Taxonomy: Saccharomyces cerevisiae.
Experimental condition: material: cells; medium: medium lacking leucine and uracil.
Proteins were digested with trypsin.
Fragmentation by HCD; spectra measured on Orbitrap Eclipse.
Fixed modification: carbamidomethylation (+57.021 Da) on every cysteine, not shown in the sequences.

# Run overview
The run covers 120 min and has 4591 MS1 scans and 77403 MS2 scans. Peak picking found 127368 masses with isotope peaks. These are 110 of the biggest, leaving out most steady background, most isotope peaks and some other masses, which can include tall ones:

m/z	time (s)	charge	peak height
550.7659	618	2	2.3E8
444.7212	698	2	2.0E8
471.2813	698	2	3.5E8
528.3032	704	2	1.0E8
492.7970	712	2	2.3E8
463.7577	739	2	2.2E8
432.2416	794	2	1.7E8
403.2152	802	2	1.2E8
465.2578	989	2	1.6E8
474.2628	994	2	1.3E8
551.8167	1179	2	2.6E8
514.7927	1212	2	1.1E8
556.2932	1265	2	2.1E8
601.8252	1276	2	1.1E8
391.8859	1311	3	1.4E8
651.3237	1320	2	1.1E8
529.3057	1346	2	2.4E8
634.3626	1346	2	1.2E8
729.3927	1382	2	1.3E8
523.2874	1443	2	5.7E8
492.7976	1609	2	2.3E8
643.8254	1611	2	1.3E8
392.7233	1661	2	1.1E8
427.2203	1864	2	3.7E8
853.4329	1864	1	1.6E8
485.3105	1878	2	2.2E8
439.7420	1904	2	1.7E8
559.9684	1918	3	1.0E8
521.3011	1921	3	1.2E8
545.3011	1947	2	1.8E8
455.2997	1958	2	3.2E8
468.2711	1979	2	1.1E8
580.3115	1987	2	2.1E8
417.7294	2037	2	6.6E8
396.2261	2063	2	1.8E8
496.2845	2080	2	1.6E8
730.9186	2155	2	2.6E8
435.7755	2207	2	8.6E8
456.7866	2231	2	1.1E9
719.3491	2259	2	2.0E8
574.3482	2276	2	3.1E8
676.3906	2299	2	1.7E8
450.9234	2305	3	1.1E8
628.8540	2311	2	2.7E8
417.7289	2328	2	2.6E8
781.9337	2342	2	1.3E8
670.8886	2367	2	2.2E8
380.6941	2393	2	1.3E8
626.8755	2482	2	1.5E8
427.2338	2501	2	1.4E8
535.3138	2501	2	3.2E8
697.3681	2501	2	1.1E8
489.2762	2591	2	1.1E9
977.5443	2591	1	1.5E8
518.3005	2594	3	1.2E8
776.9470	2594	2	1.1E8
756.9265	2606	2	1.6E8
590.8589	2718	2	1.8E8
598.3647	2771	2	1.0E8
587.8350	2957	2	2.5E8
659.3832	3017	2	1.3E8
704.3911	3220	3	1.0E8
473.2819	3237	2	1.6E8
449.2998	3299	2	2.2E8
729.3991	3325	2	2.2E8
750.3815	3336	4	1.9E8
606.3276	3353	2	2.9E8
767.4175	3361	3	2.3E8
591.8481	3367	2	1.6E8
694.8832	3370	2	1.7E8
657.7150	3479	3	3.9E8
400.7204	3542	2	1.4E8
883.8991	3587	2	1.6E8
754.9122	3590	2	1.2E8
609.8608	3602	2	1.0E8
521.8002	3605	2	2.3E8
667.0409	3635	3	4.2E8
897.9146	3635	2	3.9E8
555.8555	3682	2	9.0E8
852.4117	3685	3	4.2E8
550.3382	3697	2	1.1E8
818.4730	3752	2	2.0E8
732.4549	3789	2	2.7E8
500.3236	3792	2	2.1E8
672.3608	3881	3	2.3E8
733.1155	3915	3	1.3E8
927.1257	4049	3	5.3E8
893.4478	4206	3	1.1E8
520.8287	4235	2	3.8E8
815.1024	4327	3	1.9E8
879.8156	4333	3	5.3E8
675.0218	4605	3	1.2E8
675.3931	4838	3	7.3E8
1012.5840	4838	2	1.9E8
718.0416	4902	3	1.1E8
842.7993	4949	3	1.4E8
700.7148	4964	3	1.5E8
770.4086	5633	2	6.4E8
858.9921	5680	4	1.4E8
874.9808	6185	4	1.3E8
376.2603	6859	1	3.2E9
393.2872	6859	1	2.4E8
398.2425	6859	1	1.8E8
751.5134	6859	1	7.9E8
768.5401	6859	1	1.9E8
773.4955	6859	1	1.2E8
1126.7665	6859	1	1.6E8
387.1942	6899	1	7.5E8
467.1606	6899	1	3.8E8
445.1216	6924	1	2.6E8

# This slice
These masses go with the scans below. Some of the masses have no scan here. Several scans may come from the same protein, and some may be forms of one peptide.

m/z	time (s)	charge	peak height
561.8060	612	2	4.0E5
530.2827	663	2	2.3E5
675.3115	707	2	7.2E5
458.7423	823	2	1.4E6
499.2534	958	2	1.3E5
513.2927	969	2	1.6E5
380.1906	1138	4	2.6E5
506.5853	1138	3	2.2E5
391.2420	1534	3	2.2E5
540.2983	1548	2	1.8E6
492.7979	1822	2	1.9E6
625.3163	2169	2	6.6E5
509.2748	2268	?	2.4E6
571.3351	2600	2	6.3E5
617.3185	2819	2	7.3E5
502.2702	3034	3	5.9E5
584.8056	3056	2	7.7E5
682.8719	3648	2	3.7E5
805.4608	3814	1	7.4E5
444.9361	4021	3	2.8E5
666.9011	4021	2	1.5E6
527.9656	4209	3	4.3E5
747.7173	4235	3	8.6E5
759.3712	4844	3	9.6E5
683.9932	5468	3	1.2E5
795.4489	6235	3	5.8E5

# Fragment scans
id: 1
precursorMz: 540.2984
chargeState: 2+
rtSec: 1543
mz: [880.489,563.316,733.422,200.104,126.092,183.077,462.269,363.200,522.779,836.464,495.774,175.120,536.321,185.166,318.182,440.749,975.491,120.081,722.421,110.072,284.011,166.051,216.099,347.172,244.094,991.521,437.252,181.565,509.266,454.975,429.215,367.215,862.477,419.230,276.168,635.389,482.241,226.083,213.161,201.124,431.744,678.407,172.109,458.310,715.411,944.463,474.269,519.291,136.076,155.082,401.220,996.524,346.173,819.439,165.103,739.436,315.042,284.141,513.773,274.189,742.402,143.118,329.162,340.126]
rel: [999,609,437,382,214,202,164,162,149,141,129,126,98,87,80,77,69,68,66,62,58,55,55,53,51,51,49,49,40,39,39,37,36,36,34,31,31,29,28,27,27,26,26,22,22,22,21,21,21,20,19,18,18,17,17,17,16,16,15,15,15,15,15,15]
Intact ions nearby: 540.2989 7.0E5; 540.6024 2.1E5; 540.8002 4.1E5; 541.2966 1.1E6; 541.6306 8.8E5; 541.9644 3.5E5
Interpretation: AQFK[+42.0106]TVSTR (99%)
Annotation: 120.081: imm. F | 126.092: imm. K(ac)-NH3 | 143.118: imm. K(ac) | 172.109: a2 | 175.120: y1 | 183.077: b2-NH3 | 200.104: b2 | 201.124: int(TV) | 276.168: y2 | 318.182: int(FK[+42.0106]) | 329.162: b3-H2O | 346.173: y3-NH3 | 347.172: b3 | 363.200: y3 | 367.215: y6^2 | 401.220: int(FK[+42.0106]T-H2O) | 419.230: int(FK[+42.0106]T) | 431.744: y7-H2O^2 | 440.749: y7^2 | 462.269: y4 | 495.774: y8-H2O^2 | 563.316: y5 | 715.411: y6-H2O | 733.422: y6 | 862.477: y7-H2O | 880.489: y7 | 991.521: y8-NH3
Probably mixed in: NENSVVYVR/2 at m/z 540.28, with 244.094: b2 | 274.189: y2 | 437.252: y3 | 536.321: y4 | 635.389: y5 | 722.421: y6 | 836.464: y7

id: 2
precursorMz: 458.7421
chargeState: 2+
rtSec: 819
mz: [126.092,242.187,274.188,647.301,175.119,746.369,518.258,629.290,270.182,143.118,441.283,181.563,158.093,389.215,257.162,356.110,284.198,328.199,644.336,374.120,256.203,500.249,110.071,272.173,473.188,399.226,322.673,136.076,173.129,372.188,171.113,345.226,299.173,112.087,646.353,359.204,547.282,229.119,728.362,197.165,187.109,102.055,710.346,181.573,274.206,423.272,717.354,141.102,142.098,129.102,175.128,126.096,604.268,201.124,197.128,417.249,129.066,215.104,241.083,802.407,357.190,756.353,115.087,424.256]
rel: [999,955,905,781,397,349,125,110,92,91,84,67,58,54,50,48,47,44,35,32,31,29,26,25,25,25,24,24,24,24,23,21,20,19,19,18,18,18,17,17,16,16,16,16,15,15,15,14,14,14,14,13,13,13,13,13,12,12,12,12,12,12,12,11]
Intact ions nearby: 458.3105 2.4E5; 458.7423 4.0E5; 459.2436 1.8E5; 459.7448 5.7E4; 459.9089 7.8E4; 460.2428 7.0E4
Interpretation: K[+42.0106]VEEDVR (99%)
Annotation: 102.055: imm. E | 112.087: imm. R-NH3 | 126.092: imm. K(ac)-NH3 | 143.118: a1 | 158.093: y1-NH3 | 175.119: y1 | 187.109: int(DV-CO) | 201.124: int(VE-CO) | 215.104: int(DV) | 229.119: int(VE) | 242.187: a2 | 257.162: y2-NH3 | 270.182: b2 | 274.188: y2 | 356.110: int(EED-H2O) | 372.188: y3-NH3 | 374.120: int(EED) | 389.215: y3 | 399.226: b3 | 473.188: int(VEED) | 500.249: y4-H2O | 518.258: y4 | 629.290: y5-H2O | 647.301: y5 | 728.362: y6-H2O | 746.369: y6

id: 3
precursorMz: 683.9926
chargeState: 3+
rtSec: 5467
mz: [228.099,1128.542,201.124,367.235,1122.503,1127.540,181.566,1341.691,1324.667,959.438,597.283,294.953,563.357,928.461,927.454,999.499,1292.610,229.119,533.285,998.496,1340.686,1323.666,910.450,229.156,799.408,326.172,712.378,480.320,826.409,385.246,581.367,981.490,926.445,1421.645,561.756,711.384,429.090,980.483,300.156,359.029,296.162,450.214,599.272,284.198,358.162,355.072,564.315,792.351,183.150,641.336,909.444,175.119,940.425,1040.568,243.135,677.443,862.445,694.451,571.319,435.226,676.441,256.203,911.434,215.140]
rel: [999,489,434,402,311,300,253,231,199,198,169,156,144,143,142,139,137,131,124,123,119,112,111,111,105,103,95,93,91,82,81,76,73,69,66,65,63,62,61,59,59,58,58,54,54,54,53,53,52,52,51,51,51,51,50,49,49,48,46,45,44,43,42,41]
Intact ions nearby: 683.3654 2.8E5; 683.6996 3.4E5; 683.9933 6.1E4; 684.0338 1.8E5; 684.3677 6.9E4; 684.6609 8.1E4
Interpretation: DLESALEGIYCSASEHLR (99%)
Annotation: 175.119: y1 | 201.124: a2 | 229.119: b2 | 300.156: int(LEG) | 358.162: b3 | 561.756: y9^2 | 641.336: y5 | 712.378: y6 | 799.408: y7 | 910.450: b9-H2O | 911.434: y16^2 | 928.461: b9 | 959.438: y8 | 1122.503: y9 | 1292.610: y11 | 1421.645: y12

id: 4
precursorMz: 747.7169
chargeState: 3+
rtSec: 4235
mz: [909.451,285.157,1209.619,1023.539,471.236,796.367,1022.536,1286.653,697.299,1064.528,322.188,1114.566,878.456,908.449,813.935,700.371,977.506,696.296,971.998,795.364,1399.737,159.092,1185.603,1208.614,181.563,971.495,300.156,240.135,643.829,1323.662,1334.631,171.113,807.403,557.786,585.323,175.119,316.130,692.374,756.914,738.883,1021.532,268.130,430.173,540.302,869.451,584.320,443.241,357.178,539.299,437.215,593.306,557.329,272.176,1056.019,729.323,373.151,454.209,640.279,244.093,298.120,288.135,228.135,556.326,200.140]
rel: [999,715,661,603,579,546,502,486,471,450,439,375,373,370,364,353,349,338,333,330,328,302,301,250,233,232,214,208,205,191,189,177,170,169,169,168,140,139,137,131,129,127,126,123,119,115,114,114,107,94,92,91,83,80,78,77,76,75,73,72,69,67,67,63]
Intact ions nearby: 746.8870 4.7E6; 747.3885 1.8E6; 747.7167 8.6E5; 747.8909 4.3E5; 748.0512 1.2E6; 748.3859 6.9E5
Interpretation: IGEWENIITAHK[+42.0106]DEK[+42.0106]FAR (90%)
Annotation: 159.092: imm. W | 171.113: b2 | 175.119: y1 | 300.156: b3 | 357.178: int(ENI) | 373.151: int(GEW) | 430.173: int(WEN) | 557.786: y8^2 | 593.306: y9^2 | 643.829: y10^2 | 692.374: y5 | 700.371: y11^2 | 729.323: b6 | 756.914: y12^2 | 807.403: y6 | 813.935: y13^2 | 869.451: y14-H2O^2 | 878.456: y14^2 | 971.495: y15^2 | 971.998: y15^2+i | 977.506: y7 | 1056.019: y17-NH3^2 | 1064.528: y17^2 | 1114.566: y8 | 1185.603: y9 | 1286.653: y10 | 1399.737: y11

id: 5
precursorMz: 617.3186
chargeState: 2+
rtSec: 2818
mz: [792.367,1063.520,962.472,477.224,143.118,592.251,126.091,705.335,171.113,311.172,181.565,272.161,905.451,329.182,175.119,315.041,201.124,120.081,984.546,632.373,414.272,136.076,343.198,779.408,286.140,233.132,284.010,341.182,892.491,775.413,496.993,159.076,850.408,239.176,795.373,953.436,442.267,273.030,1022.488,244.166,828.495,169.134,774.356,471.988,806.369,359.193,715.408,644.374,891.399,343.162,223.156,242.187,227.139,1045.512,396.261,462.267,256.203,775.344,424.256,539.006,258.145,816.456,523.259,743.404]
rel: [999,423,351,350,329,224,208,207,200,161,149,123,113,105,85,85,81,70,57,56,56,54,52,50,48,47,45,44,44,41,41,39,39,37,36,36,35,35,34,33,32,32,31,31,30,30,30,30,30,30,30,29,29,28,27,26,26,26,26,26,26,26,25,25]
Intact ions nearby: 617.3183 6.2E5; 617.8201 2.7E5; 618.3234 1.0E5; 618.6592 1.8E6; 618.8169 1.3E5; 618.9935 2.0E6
Interpretation: AVTGISLDGMNR (99%)
Annotation: 143.118: a2 | 159.076: int(TG) | 171.113: b2 | 175.119: y1 | 201.124: int(VT) | 244.166: a3 | 258.145: int(VTG) | 272.161: b3 | 286.140: int(LDG) | 311.172: b4-H2O | 329.182: b4 | 359.193: int(TGIS) | 414.272: a5 | 424.256: b5-H2O | 442.267: b5 | 477.224: y4 | 523.259: y10-H2O^2 | 592.251: y5 | 705.335: y6 | 774.356: y7-H2O | 775.344: y7-NH3 | 792.367: y7 | 905.451: y8 | 962.472: y9 | 1045.512: y10-H2O | 1063.520: y10

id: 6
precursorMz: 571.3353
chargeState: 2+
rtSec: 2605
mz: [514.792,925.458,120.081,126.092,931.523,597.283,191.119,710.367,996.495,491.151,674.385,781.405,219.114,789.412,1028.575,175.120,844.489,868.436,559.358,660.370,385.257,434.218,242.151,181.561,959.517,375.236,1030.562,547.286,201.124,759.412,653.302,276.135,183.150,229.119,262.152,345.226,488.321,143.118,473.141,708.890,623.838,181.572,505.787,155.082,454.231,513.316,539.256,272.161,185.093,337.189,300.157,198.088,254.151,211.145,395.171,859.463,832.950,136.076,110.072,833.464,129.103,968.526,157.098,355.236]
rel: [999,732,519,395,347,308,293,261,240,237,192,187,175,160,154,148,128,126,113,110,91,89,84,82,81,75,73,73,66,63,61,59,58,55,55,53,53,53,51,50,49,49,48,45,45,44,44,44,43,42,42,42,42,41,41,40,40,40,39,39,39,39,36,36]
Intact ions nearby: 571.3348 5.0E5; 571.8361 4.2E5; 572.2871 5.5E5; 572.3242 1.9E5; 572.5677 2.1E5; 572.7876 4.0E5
Interpretation: IPSK[+42.0106]DAIISR (99%)
Annotation: 126.092: imm. K(ac)-NH3 | 143.118: imm. K(ac) | 175.120: y1 | 183.150: a2 | 211.145: b2 | 262.152: y2 | 300.157: int(DAI) | 375.236: y3 | 488.321: y4 | 505.787: y9-H2O^2 | 514.792: y9^2 | 559.358: y5 | 674.385: y6 | 844.489: y7 | 931.523: y8 | 1028.575: y9
Probably mixed in: FAGSAIYMGAR/2 at m/z 572.29, with 219.114: b2 | 276.135: b3 | 434.218: y4 | 547.286: b6 | 597.283: y5 | 710.367: y6 | 781.405: y7 | 868.436: y8 | 925.458: y9 | 996.495: y10

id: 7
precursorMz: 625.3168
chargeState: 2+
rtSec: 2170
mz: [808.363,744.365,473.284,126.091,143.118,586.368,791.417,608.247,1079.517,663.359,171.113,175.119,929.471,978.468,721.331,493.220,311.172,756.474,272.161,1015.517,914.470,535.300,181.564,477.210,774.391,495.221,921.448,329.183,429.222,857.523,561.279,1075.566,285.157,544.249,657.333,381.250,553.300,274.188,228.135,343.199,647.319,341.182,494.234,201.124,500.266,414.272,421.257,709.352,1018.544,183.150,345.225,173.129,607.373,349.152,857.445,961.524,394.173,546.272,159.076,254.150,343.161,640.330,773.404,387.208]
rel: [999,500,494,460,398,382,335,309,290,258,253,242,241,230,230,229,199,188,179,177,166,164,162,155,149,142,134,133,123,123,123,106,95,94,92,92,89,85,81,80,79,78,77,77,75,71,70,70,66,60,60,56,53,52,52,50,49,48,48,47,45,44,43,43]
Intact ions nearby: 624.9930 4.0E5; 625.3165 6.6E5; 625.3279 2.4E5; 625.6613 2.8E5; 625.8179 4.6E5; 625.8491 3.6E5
Against scan 5, this peptide measures about 16.00 Da heavier. Recurring here: scan 5's b2, b3, b4 and y1. Moved by the same mass: scan 5's y4 to 493.220, y5 to 608.247, y6 to 721.331, y7 to 808.363, y8 to 921.448.
Interpretation: AVTGISLDGM[+15.9949]NR (99%)
Annotation: 143.118: a2 | 171.113: b2 | 175.119: y1 | 254.150: b3-H2O | 272.161: b3 | 311.172: b4-H2O | 329.183: b4 | 429.222: y4-CH4SO | 493.220: y4 | 544.249: y5-CH4SO | 608.247: y5 | 657.333: y6-CH4SO | 721.331: y6 | 744.365: y7-CH4SO | 808.363: y7 | 857.445: y8-CH4SO | 914.470: y9-CH4SO | 921.448: y8 | 978.468: y9 | 1015.517: y10-CH4SO | 1079.517: y10

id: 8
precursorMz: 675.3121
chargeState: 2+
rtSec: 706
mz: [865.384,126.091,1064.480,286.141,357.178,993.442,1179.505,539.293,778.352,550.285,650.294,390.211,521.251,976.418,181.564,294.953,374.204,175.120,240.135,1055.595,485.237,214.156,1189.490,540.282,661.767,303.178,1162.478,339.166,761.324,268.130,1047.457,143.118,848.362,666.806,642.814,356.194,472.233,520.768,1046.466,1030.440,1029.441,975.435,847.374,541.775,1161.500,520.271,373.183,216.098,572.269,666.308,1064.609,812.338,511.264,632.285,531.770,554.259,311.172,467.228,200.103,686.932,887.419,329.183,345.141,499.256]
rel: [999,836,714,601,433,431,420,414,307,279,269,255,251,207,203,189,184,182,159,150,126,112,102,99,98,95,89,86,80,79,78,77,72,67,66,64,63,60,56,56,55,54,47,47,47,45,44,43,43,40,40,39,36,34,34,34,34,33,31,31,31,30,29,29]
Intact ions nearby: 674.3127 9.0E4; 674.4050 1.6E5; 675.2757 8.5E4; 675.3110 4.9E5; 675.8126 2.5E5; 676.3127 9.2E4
Interpretation: K[+42.0106]DAQSQEMSQR (99%)
Annotation: 126.091: imm. K(ac)-NH3 | 143.118: a1 | 175.120: y1 | 200.103: int(AQ) | 216.098: int(QS) | 268.130: b2-H2O | 286.141: b2 | 303.178: y2 | 329.183: a3 | 339.166: b3-H2O | 345.141: int(SQE) | 357.178: b3 | 373.183: y3-NH3 | 390.211: y3 | 467.228: b4-H2O | 485.237: b4 | 521.251: y4 | 554.259: b5-H2O | 572.269: b5 | 632.285: y5-H2O | 650.294: y5 | 666.308: prec-H2O^2 | 761.324: y6-NH3 | 778.352: y6 | 812.338: b7-NH3 | 847.374: y7-H2O | 848.362: y7-NH3 | 865.384: y7 | 975.435: y8-H2O | 976.418: y8-NH3 | 993.442: y8 | 1029.441: b9-H2O | 1030.440: b9-H2O+i | 1046.466: y9-H2O | 1064.480: y9 | 1161.500: y10-H2O | 1162.478: y10-NH3 | 1179.505: y10

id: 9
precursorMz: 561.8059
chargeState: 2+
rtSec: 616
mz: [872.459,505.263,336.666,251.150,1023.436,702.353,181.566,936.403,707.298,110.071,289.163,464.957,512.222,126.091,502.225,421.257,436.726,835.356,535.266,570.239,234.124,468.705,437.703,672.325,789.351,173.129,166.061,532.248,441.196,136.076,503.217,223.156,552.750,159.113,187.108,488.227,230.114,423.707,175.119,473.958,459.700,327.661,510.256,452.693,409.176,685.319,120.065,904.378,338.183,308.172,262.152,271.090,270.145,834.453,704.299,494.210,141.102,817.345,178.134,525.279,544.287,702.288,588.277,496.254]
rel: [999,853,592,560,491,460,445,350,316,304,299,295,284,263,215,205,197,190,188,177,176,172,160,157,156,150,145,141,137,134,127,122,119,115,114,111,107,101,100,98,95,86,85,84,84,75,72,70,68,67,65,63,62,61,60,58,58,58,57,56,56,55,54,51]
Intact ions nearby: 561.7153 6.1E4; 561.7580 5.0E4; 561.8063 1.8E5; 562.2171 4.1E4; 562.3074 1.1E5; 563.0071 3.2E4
Interpretation: LHK[+42.0106]K[+42.0106]QDGGR (90%)
Annotation: 110.071: imm. H | 126.091: imm. K(ac)-NH3 | 175.119: y1 | 223.156: a2 | 251.150: b2 | 289.163: y3 | 421.257: b3 | 496.254: y8-H2O^2 | 505.263: y8^2 | 532.248: y5 | 702.353: y6 | 834.453: b6 | 872.459: y7

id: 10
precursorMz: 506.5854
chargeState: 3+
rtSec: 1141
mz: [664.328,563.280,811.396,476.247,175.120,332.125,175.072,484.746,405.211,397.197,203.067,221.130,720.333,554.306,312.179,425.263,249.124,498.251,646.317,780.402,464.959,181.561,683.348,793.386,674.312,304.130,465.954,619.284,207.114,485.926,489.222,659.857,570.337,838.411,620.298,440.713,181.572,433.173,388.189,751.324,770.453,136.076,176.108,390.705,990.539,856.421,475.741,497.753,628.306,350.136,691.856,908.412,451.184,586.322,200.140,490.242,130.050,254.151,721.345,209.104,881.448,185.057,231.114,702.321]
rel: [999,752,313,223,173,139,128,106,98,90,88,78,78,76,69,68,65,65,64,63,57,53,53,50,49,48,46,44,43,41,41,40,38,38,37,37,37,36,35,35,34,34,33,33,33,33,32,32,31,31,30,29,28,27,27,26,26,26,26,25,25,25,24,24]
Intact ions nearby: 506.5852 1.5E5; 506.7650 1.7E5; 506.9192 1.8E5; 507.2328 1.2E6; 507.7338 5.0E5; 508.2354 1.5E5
Interpretation: EGIAHETPEEIHR (90%)
Annotation: 175.120: y1 | 312.179: y2 | 390.705: y6^2 | 425.263: y3 | 490.242: b5-H2O | 554.306: y4 | 619.284: b6-H2O | 683.348: y5 | 720.333: b7-H2O | 780.402: y6 | 881.448: y7
Probably mixed in: DSFTSATER/2 at m/z 507.23, with 203.067: b2 | 350.136: b3 | 405.211: y3 | 451.184: b4 | 476.247: y4 | 563.280: y5 | 664.328: y6 | 811.396: y7

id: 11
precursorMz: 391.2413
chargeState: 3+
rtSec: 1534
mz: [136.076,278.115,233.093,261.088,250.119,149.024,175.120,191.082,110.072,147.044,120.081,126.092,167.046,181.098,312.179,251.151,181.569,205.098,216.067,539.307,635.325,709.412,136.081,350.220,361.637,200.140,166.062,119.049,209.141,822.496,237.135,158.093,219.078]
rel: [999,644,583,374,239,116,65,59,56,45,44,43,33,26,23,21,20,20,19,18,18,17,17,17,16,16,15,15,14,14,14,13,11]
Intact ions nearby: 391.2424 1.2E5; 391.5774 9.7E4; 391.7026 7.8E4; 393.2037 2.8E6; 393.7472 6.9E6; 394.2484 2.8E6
Interpretation: IHVLK[+42.0106]NIHR (90%)
Annotation: 110.072: imm. H | 126.092: imm. K(ac)-NH3 | 158.093: y1-NH3 | 175.120: y1 | 251.151: b2 | 312.179: y2 | 350.220: b3 | 539.307: y4 | 709.412: y5 | 822.496: y6

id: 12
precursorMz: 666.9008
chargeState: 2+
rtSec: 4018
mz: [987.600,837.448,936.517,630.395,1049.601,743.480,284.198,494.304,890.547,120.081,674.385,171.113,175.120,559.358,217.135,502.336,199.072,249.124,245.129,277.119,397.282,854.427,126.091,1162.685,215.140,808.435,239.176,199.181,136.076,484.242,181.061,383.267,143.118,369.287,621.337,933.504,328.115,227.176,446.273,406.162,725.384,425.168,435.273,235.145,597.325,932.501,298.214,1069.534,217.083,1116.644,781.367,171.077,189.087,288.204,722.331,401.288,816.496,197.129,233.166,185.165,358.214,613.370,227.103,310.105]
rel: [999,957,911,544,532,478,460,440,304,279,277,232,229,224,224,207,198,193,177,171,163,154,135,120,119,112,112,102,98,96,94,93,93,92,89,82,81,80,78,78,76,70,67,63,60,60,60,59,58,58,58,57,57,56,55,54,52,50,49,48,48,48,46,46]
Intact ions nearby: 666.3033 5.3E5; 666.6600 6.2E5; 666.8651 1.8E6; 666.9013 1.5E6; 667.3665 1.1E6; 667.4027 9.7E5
Interpretation: VAIIVYDITK[+42.0106]R (99%)
Annotation: 126.091: imm. K(ac)-NH3 | 136.076: imm. Y | 143.118: a2 | 171.113: b2 | 175.120: y1 | 284.198: b3 | 298.214: int(AII) | 369.287: a4 | 397.282: b4 | 446.273: y3 | 559.358: y4 | 674.385: y5 | 837.448: y6 | 936.517: y7 | 1049.601: y8 | 1162.685: y9
Probably mixed in: ESEPFIQTIIR/2 at m/z 666.86, with 217.083: b2 | 288.204: y2 | 401.288: y3 | 502.336: y4 | 630.395: y5 | 743.480: y6 | 890.547: y7 | 987.600: y8 | 1116.644: y9

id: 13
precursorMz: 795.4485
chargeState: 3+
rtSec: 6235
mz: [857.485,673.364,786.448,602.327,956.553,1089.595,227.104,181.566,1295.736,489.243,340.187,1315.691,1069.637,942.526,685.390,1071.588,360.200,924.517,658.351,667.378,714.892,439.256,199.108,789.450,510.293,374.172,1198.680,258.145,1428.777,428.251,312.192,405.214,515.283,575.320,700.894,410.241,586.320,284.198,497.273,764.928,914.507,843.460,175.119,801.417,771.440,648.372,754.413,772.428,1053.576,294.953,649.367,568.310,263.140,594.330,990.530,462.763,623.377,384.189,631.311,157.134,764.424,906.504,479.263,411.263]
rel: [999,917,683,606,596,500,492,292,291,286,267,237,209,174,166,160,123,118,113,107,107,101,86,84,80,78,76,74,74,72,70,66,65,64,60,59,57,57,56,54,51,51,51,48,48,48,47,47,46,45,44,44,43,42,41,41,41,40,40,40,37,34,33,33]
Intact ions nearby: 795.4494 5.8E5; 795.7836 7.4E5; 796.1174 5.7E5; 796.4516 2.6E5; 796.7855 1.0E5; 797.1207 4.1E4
Interpretation: VGGSTIK[+42.0106]SK[+42.0106]FPEIVALAIENAR (90%)
Annotation: 175.119: y1 | 199.108: int(PE-CO) | 227.104: int(PE) | 258.145: int(K[+42.0106]S) | 284.198: int(IK[+42.0106]) | 340.187: int(PEI) | 360.200: y3 | 374.172: int(FPE) | 384.189: b5-H2O | 405.214: int(SK[+42.0106]F) | 410.241: int(K[+42.0106]SK[+42.0106]-H2O) | 428.251: int(K[+42.0106]SK[+42.0106]) | 439.256: int(PEIV) | 462.763: b9-H2O^2 | 489.243: y4 | 497.273: b6-H2O | 510.293: int(PEIVA) | 515.283: b6 | 575.320: int(K[+42.0106]SK[+42.0106]F) | 602.327: y5 | 623.377: int(PEIVAL) | 648.372: y12^2 | 658.351: b12^2 | 667.378: b7-H2O | 673.364: y6 | 685.390: b7 | 714.892: b13^2 | 754.413: b8-H2O | 764.424: b14^2 | 764.928: b14^2+i | 772.428: b8 | 786.448: y7 | 789.450: prec-H2O^3 | 857.485: y8 | 924.517: b9-H2O | 942.526: b9 | 956.553: y9 | 1069.637: y10 | 1071.588: b10-H2O | 1089.595: b10 | 1198.680: y11 | 1295.736: y12 | 1315.691: b12 | 1428.777: b13

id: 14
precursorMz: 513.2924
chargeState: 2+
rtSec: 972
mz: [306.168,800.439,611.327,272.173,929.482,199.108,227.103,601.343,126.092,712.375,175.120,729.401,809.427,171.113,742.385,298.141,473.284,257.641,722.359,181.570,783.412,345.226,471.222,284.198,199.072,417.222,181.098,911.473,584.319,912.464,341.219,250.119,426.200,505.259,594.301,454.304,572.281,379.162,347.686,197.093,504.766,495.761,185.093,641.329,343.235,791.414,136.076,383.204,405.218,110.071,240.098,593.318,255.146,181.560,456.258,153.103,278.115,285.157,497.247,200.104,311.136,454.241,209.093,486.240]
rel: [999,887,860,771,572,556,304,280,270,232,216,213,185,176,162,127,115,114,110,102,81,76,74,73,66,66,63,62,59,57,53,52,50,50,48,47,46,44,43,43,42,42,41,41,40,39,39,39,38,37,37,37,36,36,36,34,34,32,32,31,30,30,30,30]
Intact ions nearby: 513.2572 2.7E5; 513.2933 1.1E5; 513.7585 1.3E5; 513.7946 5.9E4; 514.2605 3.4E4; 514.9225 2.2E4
Interpretation: LK[+42.0106]K[+42.0106]NADPR (90%)
Annotation: 126.092: imm. K(ac)-NH3 | 175.120: y1 | 255.146: y2-NH3 | 272.173: y2 | 284.198: b2 | 454.304: b3 | 572.281: y5 | 742.385: y6

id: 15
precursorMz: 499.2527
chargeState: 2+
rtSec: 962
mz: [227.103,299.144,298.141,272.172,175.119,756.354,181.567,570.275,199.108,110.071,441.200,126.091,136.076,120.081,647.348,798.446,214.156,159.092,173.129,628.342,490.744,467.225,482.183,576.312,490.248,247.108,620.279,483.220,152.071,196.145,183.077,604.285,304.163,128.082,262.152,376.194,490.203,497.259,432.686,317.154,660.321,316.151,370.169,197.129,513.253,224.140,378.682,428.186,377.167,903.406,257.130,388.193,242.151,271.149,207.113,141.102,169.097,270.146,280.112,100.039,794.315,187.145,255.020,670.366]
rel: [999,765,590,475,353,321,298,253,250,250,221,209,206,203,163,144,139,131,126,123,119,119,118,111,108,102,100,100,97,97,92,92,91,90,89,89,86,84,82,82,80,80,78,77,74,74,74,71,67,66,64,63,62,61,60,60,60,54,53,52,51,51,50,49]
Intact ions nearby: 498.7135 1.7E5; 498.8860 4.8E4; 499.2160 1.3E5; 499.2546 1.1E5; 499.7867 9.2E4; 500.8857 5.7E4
Interpretation: QLWGHSNR (99%)
Annotation: 110.071: imm. H | 159.092: imm. W | 175.119: y1 | 214.156: a2 | 224.140: b2-H2O | 242.151: b2 | 257.130: y4^2 | 370.169: y6-NH3^2 | 376.194: y3 | 378.682: y6^2 | 490.248: prec-H2O^2 | 490.744: prec-NH3^2 | 513.253: y4 | 570.275: y5 | 756.354: y6

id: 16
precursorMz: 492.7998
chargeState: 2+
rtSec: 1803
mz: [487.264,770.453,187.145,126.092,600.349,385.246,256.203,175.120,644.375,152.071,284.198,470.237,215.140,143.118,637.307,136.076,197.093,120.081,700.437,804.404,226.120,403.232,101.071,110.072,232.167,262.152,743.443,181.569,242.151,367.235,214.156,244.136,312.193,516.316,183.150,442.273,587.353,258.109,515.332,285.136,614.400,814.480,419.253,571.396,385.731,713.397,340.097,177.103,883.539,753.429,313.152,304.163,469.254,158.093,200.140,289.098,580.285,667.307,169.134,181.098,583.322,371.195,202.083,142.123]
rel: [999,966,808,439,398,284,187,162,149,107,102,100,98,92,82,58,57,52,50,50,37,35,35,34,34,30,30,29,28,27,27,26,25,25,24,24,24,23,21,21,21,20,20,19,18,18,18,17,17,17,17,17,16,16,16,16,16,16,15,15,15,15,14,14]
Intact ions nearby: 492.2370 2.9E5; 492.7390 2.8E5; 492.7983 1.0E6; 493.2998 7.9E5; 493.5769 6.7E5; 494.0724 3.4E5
Interpretation: TIK[+42.0106]IPQSR (99%)
Annotation: 101.071: imm. Q | 126.092: imm. K(ac)-NH3 | 143.118: imm. K(ac) | 158.093: y1-NH3 | 175.120: y1 | 187.145: a2 | 215.140: b2 | 226.120: int(PQ) | 244.136: y4^2 | 256.203: int(IK[+42.0106]-CO) | 262.152: y2 | 284.198: int(IK[+42.0106]) | 313.152: int(PQS) | 367.235: b3-H2O | 385.246: b3 | 385.731: y6^2 | 442.273: y7^2 | 469.254: y4-H2O | 470.237: y4-NH3 | 487.264: y4 | 583.322: y5-NH3 | 600.349: y5 | 753.429: y6-NH3 | 770.453: y6 | 883.539: y7

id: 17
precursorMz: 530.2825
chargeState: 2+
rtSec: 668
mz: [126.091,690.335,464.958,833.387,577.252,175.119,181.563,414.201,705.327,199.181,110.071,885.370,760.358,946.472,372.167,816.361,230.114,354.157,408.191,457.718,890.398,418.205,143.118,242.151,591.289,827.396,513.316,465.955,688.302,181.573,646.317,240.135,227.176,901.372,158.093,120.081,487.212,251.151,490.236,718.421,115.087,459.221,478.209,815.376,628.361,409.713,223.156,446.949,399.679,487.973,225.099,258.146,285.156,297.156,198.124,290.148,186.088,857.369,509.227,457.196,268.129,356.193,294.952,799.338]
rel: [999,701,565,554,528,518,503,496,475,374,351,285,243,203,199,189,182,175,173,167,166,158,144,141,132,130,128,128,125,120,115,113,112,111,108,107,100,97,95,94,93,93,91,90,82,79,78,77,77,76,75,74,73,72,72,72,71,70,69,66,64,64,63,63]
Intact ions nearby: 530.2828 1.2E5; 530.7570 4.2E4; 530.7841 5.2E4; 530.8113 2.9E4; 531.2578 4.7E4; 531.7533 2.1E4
Interpretation: ILQNTNSNR (98%)
Annotation: 158.093: y1-NH3 | 175.119: y1 | 199.181: a2 | 227.176: b2 | 356.193: int(LQN) | 408.191: y7-H2O^2 | 490.236: y4 | 591.289: y5 | 688.302: y6-NH3 | 705.327: y6 | 815.376: y7-H2O | 816.361: y7-NH3 | 833.387: y7 | 946.472: y8
Probably mixed in: FSHINQCR/2 at m/z 531.25, with 372.167: b3 | 577.252: y4 | 690.335: y5 | 827.396: y6

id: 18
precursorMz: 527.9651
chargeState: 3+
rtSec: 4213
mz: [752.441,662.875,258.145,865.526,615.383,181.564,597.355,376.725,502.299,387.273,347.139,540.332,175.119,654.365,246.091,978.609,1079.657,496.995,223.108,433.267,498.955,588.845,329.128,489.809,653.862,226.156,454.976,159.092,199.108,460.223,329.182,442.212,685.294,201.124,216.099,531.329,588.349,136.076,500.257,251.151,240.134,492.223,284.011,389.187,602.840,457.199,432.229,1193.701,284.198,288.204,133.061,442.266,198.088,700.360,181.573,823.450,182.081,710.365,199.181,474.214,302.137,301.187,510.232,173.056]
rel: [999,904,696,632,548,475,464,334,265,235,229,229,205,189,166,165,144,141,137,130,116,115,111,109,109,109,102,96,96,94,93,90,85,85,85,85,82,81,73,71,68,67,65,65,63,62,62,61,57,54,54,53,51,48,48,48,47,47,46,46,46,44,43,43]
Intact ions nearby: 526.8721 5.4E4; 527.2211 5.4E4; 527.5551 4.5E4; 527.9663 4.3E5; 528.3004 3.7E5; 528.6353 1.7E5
Interpretation: SK[+42.0106]MNTLLHLDVIR (99%)
Annotation: 175.119: y1 | 198.088: int(NT-H2O) | 216.099: int(NT) | 240.134: b2-H2O | 246.091: int(MN) | 251.151: int(LH) | 258.145: b2 | 288.204: y2 | 329.128: int(MNT-H2O) | 329.182: int(NTL) | 347.139: int(MNT) | 376.725: y6^2 | 387.273: y3 | 389.187: b3 | 433.267: y7^2 | 442.266: int(NTLL) | 460.223: int(MNTL) | 489.809: y8^2 | 498.955: y12^3 | 502.299: y4 | 531.329: y9-H2O^2 | 540.332: y9^2 | 588.349: y10-H2O^2 | 588.845: y10-NH3^2 | 597.355: y10^2 | 615.383: y5 | 654.365: y11-NH3^2 | 662.875: y11^2 | 752.441: y6 | 865.526: y7 | 978.609: y8 | 1079.657: y9 | 1193.701: y10

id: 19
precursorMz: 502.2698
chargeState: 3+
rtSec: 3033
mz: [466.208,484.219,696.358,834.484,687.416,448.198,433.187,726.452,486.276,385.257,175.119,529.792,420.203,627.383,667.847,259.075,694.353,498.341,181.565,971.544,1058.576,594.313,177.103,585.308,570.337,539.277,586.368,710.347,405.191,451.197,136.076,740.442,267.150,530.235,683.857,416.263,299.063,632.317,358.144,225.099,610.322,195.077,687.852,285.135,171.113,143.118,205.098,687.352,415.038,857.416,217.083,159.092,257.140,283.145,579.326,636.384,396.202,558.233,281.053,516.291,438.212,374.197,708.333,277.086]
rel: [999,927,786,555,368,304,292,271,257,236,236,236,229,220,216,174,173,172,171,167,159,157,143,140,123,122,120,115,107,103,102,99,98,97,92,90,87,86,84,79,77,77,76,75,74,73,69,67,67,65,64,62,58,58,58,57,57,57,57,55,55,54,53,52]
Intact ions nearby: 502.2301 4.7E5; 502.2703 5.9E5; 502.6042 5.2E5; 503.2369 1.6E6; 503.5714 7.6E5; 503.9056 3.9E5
Interpretation: LGFESHFTK[+42.0106]QLR (99%)
Annotation: 143.118: a2 | 171.113: b2 | 175.119: y1 | 416.263: y3 | 486.276: y7^2 | 529.792: y8^2 | 585.308: y9-H2O^2 | 586.368: y4 | 594.313: y9^2 | 667.847: y10^2 | 687.352: y11-H2O^2 | 687.416: y5 | 687.852: y11-NH3^2 | 696.358: y11^2 | 834.484: y6 | 971.544: y7 | 1058.576: y8

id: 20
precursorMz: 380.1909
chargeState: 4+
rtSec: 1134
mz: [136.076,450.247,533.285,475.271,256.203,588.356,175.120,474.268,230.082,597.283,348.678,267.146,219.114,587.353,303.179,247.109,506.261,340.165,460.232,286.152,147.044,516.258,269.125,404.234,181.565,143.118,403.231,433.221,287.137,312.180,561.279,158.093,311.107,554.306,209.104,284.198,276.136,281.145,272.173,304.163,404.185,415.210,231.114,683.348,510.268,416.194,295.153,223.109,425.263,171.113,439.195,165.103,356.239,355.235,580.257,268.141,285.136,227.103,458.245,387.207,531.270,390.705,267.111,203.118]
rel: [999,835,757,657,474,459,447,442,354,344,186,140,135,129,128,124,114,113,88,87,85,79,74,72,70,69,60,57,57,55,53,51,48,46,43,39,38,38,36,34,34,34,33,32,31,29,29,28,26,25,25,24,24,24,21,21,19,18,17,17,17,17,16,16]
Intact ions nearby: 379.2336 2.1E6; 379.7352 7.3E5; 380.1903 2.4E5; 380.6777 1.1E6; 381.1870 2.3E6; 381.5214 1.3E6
The same neutral mass as scan 10, at another charge and at about the same time. Recurring here: scan 10's y1, y2, y3, y4, y5 and y6^2.
Interpretation: EGIAHETPEEIHR (90%)
Annotation: 158.093: y1-NH3 | 175.120: y1 | 295.153: y2-NH3 | 312.180: y2 | 390.705: y6^2 | 425.263: y3 | 554.306: y4 | 683.348: y5

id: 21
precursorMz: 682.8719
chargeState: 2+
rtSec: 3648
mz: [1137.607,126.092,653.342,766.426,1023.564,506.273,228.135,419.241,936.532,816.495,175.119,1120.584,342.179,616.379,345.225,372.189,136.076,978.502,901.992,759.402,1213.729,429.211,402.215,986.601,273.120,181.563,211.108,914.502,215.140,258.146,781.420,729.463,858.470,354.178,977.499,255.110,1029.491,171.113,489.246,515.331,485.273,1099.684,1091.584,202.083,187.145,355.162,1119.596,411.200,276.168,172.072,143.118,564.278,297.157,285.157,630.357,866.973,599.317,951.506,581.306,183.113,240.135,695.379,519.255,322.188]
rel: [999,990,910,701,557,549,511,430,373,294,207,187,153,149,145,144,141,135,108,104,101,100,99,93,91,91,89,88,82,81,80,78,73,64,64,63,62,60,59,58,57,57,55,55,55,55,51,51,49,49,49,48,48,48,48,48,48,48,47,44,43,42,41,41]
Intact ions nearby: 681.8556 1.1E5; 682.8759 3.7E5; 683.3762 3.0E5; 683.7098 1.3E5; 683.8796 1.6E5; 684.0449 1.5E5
Interpretation: GK[+42.0106]NSK[+42.0106]IFSPFR (90%)
Annotation: 126.092: imm. K(ac)-NH3 | 143.118: imm. K(ac) | 175.119: y1 | 202.083: int(NS) | 211.108: b2-NH3 | 228.135: b2 | 240.135: int(SK[+42.0106]-H2O) | 258.146: int(SK[+42.0106]) | 285.157: int(K[+42.0106]N) | 322.188: y2 | 342.179: b3 | 354.178: int(K[+42.0106]NS-H2O) | 372.189: int(K[+42.0106]NS) | 402.215: y3-NH3 | 411.200: b4-H2O | 419.241: y3 | 429.211: b4 | 485.273: int(NSK[+42.0106]I) | 489.246: y4-NH3 | 506.273: y4 | 581.306: b5-H2O | 599.317: b5 | 653.342: y5 | 695.379: b6-NH3 | 766.426: y6 | 936.532: y7 | 1023.564: y8 | 1119.596: y9-H2O | 1120.584: y9-NH3 | 1137.607: y9

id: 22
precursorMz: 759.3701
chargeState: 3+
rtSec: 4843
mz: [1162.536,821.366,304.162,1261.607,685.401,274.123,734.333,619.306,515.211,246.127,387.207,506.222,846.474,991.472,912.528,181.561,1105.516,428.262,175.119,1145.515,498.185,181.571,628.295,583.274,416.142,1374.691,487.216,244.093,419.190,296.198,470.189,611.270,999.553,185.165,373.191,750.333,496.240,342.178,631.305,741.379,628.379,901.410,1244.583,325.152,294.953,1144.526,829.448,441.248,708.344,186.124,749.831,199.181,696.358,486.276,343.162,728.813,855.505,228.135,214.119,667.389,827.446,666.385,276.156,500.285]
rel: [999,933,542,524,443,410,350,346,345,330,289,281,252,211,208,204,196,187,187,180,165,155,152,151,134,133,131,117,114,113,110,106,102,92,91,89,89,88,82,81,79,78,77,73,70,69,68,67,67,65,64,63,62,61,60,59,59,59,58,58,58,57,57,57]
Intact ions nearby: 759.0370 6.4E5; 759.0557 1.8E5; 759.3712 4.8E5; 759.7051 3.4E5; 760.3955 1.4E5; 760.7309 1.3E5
Interpretation: GDENVILCIVGNK[+42.0106]SDLSDER at M+1 (99%)
Annotation: 175.119: y1 | 186.124: int(NV-CO) | 214.119: int(NV) | 244.093: int(EN) | 246.127: int(LC-CO) | 274.123: int(LC) | 304.162: y2 | 325.152: int(ENV-H2O) | 342.178: int(GNK[+42.0106]) | 343.162: int(ENV) | 373.191: int(CIV) | 387.207: int(ILC) | 416.142: b4 | 419.190: y3 | 441.248: int(VGNK[+42.0106]) | 486.276: int(VILC) | 487.216: a5 | 496.240: y8^2 | 498.185: b5-NH3 | 506.222: y4 | 515.211: b5 | 611.270: b6-NH3 | 619.306: y5 | 628.295: b6 | 631.305: y11^2 | 734.333: y6 | 741.379: b7 | 821.366: y7 | 901.410: b8 | 991.472: y8 | 1105.516: y9 | 1144.526: y10-H2O | 1145.515: y10-NH3 | 1162.536: y10 | 1244.583: y11-NH3 | 1261.607: y11 | 1374.691: y12

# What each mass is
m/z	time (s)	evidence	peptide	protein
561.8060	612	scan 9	LHK[+42.0106]K[+42.0106]QDGGR	UTP21
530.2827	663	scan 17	ILQNTNSNR	OAF1
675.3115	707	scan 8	K[+42.0106]DAQSQEMSQR	UTP21
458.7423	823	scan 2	K[+42.0106]VEEDVR	UTP21
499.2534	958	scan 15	QLWGHSNR	UTP21
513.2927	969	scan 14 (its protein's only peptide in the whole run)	LK[+42.0106]K[+42.0106]NADPR	YEA6 (rests on one peptide)
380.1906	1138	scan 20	EGIAHETPEEIHR	UTP21
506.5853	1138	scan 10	EGIAHETPEEIHR	UTP21
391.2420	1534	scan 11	IHVLK[+42.0106]NIHR	UTP21
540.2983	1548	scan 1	AQFK[+42.0106]TVSTR	UTP21
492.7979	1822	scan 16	TIK[+42.0106]IPQSR	UTP21
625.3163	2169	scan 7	AVTGISLDGM[+15.9949]NR	UTP21
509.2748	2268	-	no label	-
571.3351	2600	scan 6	IPSK[+42.0106]DAIISR	OAF1
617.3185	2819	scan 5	AVTGISLDGMNR	UTP21
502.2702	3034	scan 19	LGFESHFTK[+42.0106]QLR	UTP21
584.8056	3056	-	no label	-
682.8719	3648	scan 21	GK[+42.0106]NSK[+42.0106]IFSPFR	UTP21
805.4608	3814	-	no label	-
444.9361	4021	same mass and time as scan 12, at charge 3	VAIIVYDITK[+42.0106]R	YPT6
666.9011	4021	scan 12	VAIIVYDITK[+42.0106]R	YPT6
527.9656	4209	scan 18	SK[+42.0106]MNTLLHLDVIR	UTP21
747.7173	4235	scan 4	IGEWENIITAHK[+42.0106]DEK[+42.0106]FAR	UTP21
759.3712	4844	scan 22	GDENVILCIVGNK[+42.0106]SDLSDER at M+1	YPT6
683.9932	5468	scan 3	DLESALEGIYCSASEHLR	OAF1
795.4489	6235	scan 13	VGGSTIK[+42.0106]SK[+42.0106]FPEIVALAIENAR	UTP21

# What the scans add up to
- Scans 1, 2, 4, 5, 7, 8, 9, 10, 11, 13, 15, 16, 18, 19, 20 and 21: 14 peptides of U3 small nucleolar RNA-associated protein 21 (UTP21, Q06078). These scans cover residues 9-15, 18-28, 243-250, 284-292, 382-441, 504-515, 580-587, 658-666, 729-741, 775-787 and 811-822 of its 939 residues.
- Scans 3, 6 and 17: 3 peptides of Oleate-activated transcription factor 1 (OAF1, P39720). These scans cover residues 105-114, 284-292 and 808-825 of its 1047 residues.
- Scans 12 and 22: 2 peptides of GTP-binding protein YPT6 (YPT6, Q99260). These scans cover residues 85-95 and 113-132 of its 215 residues.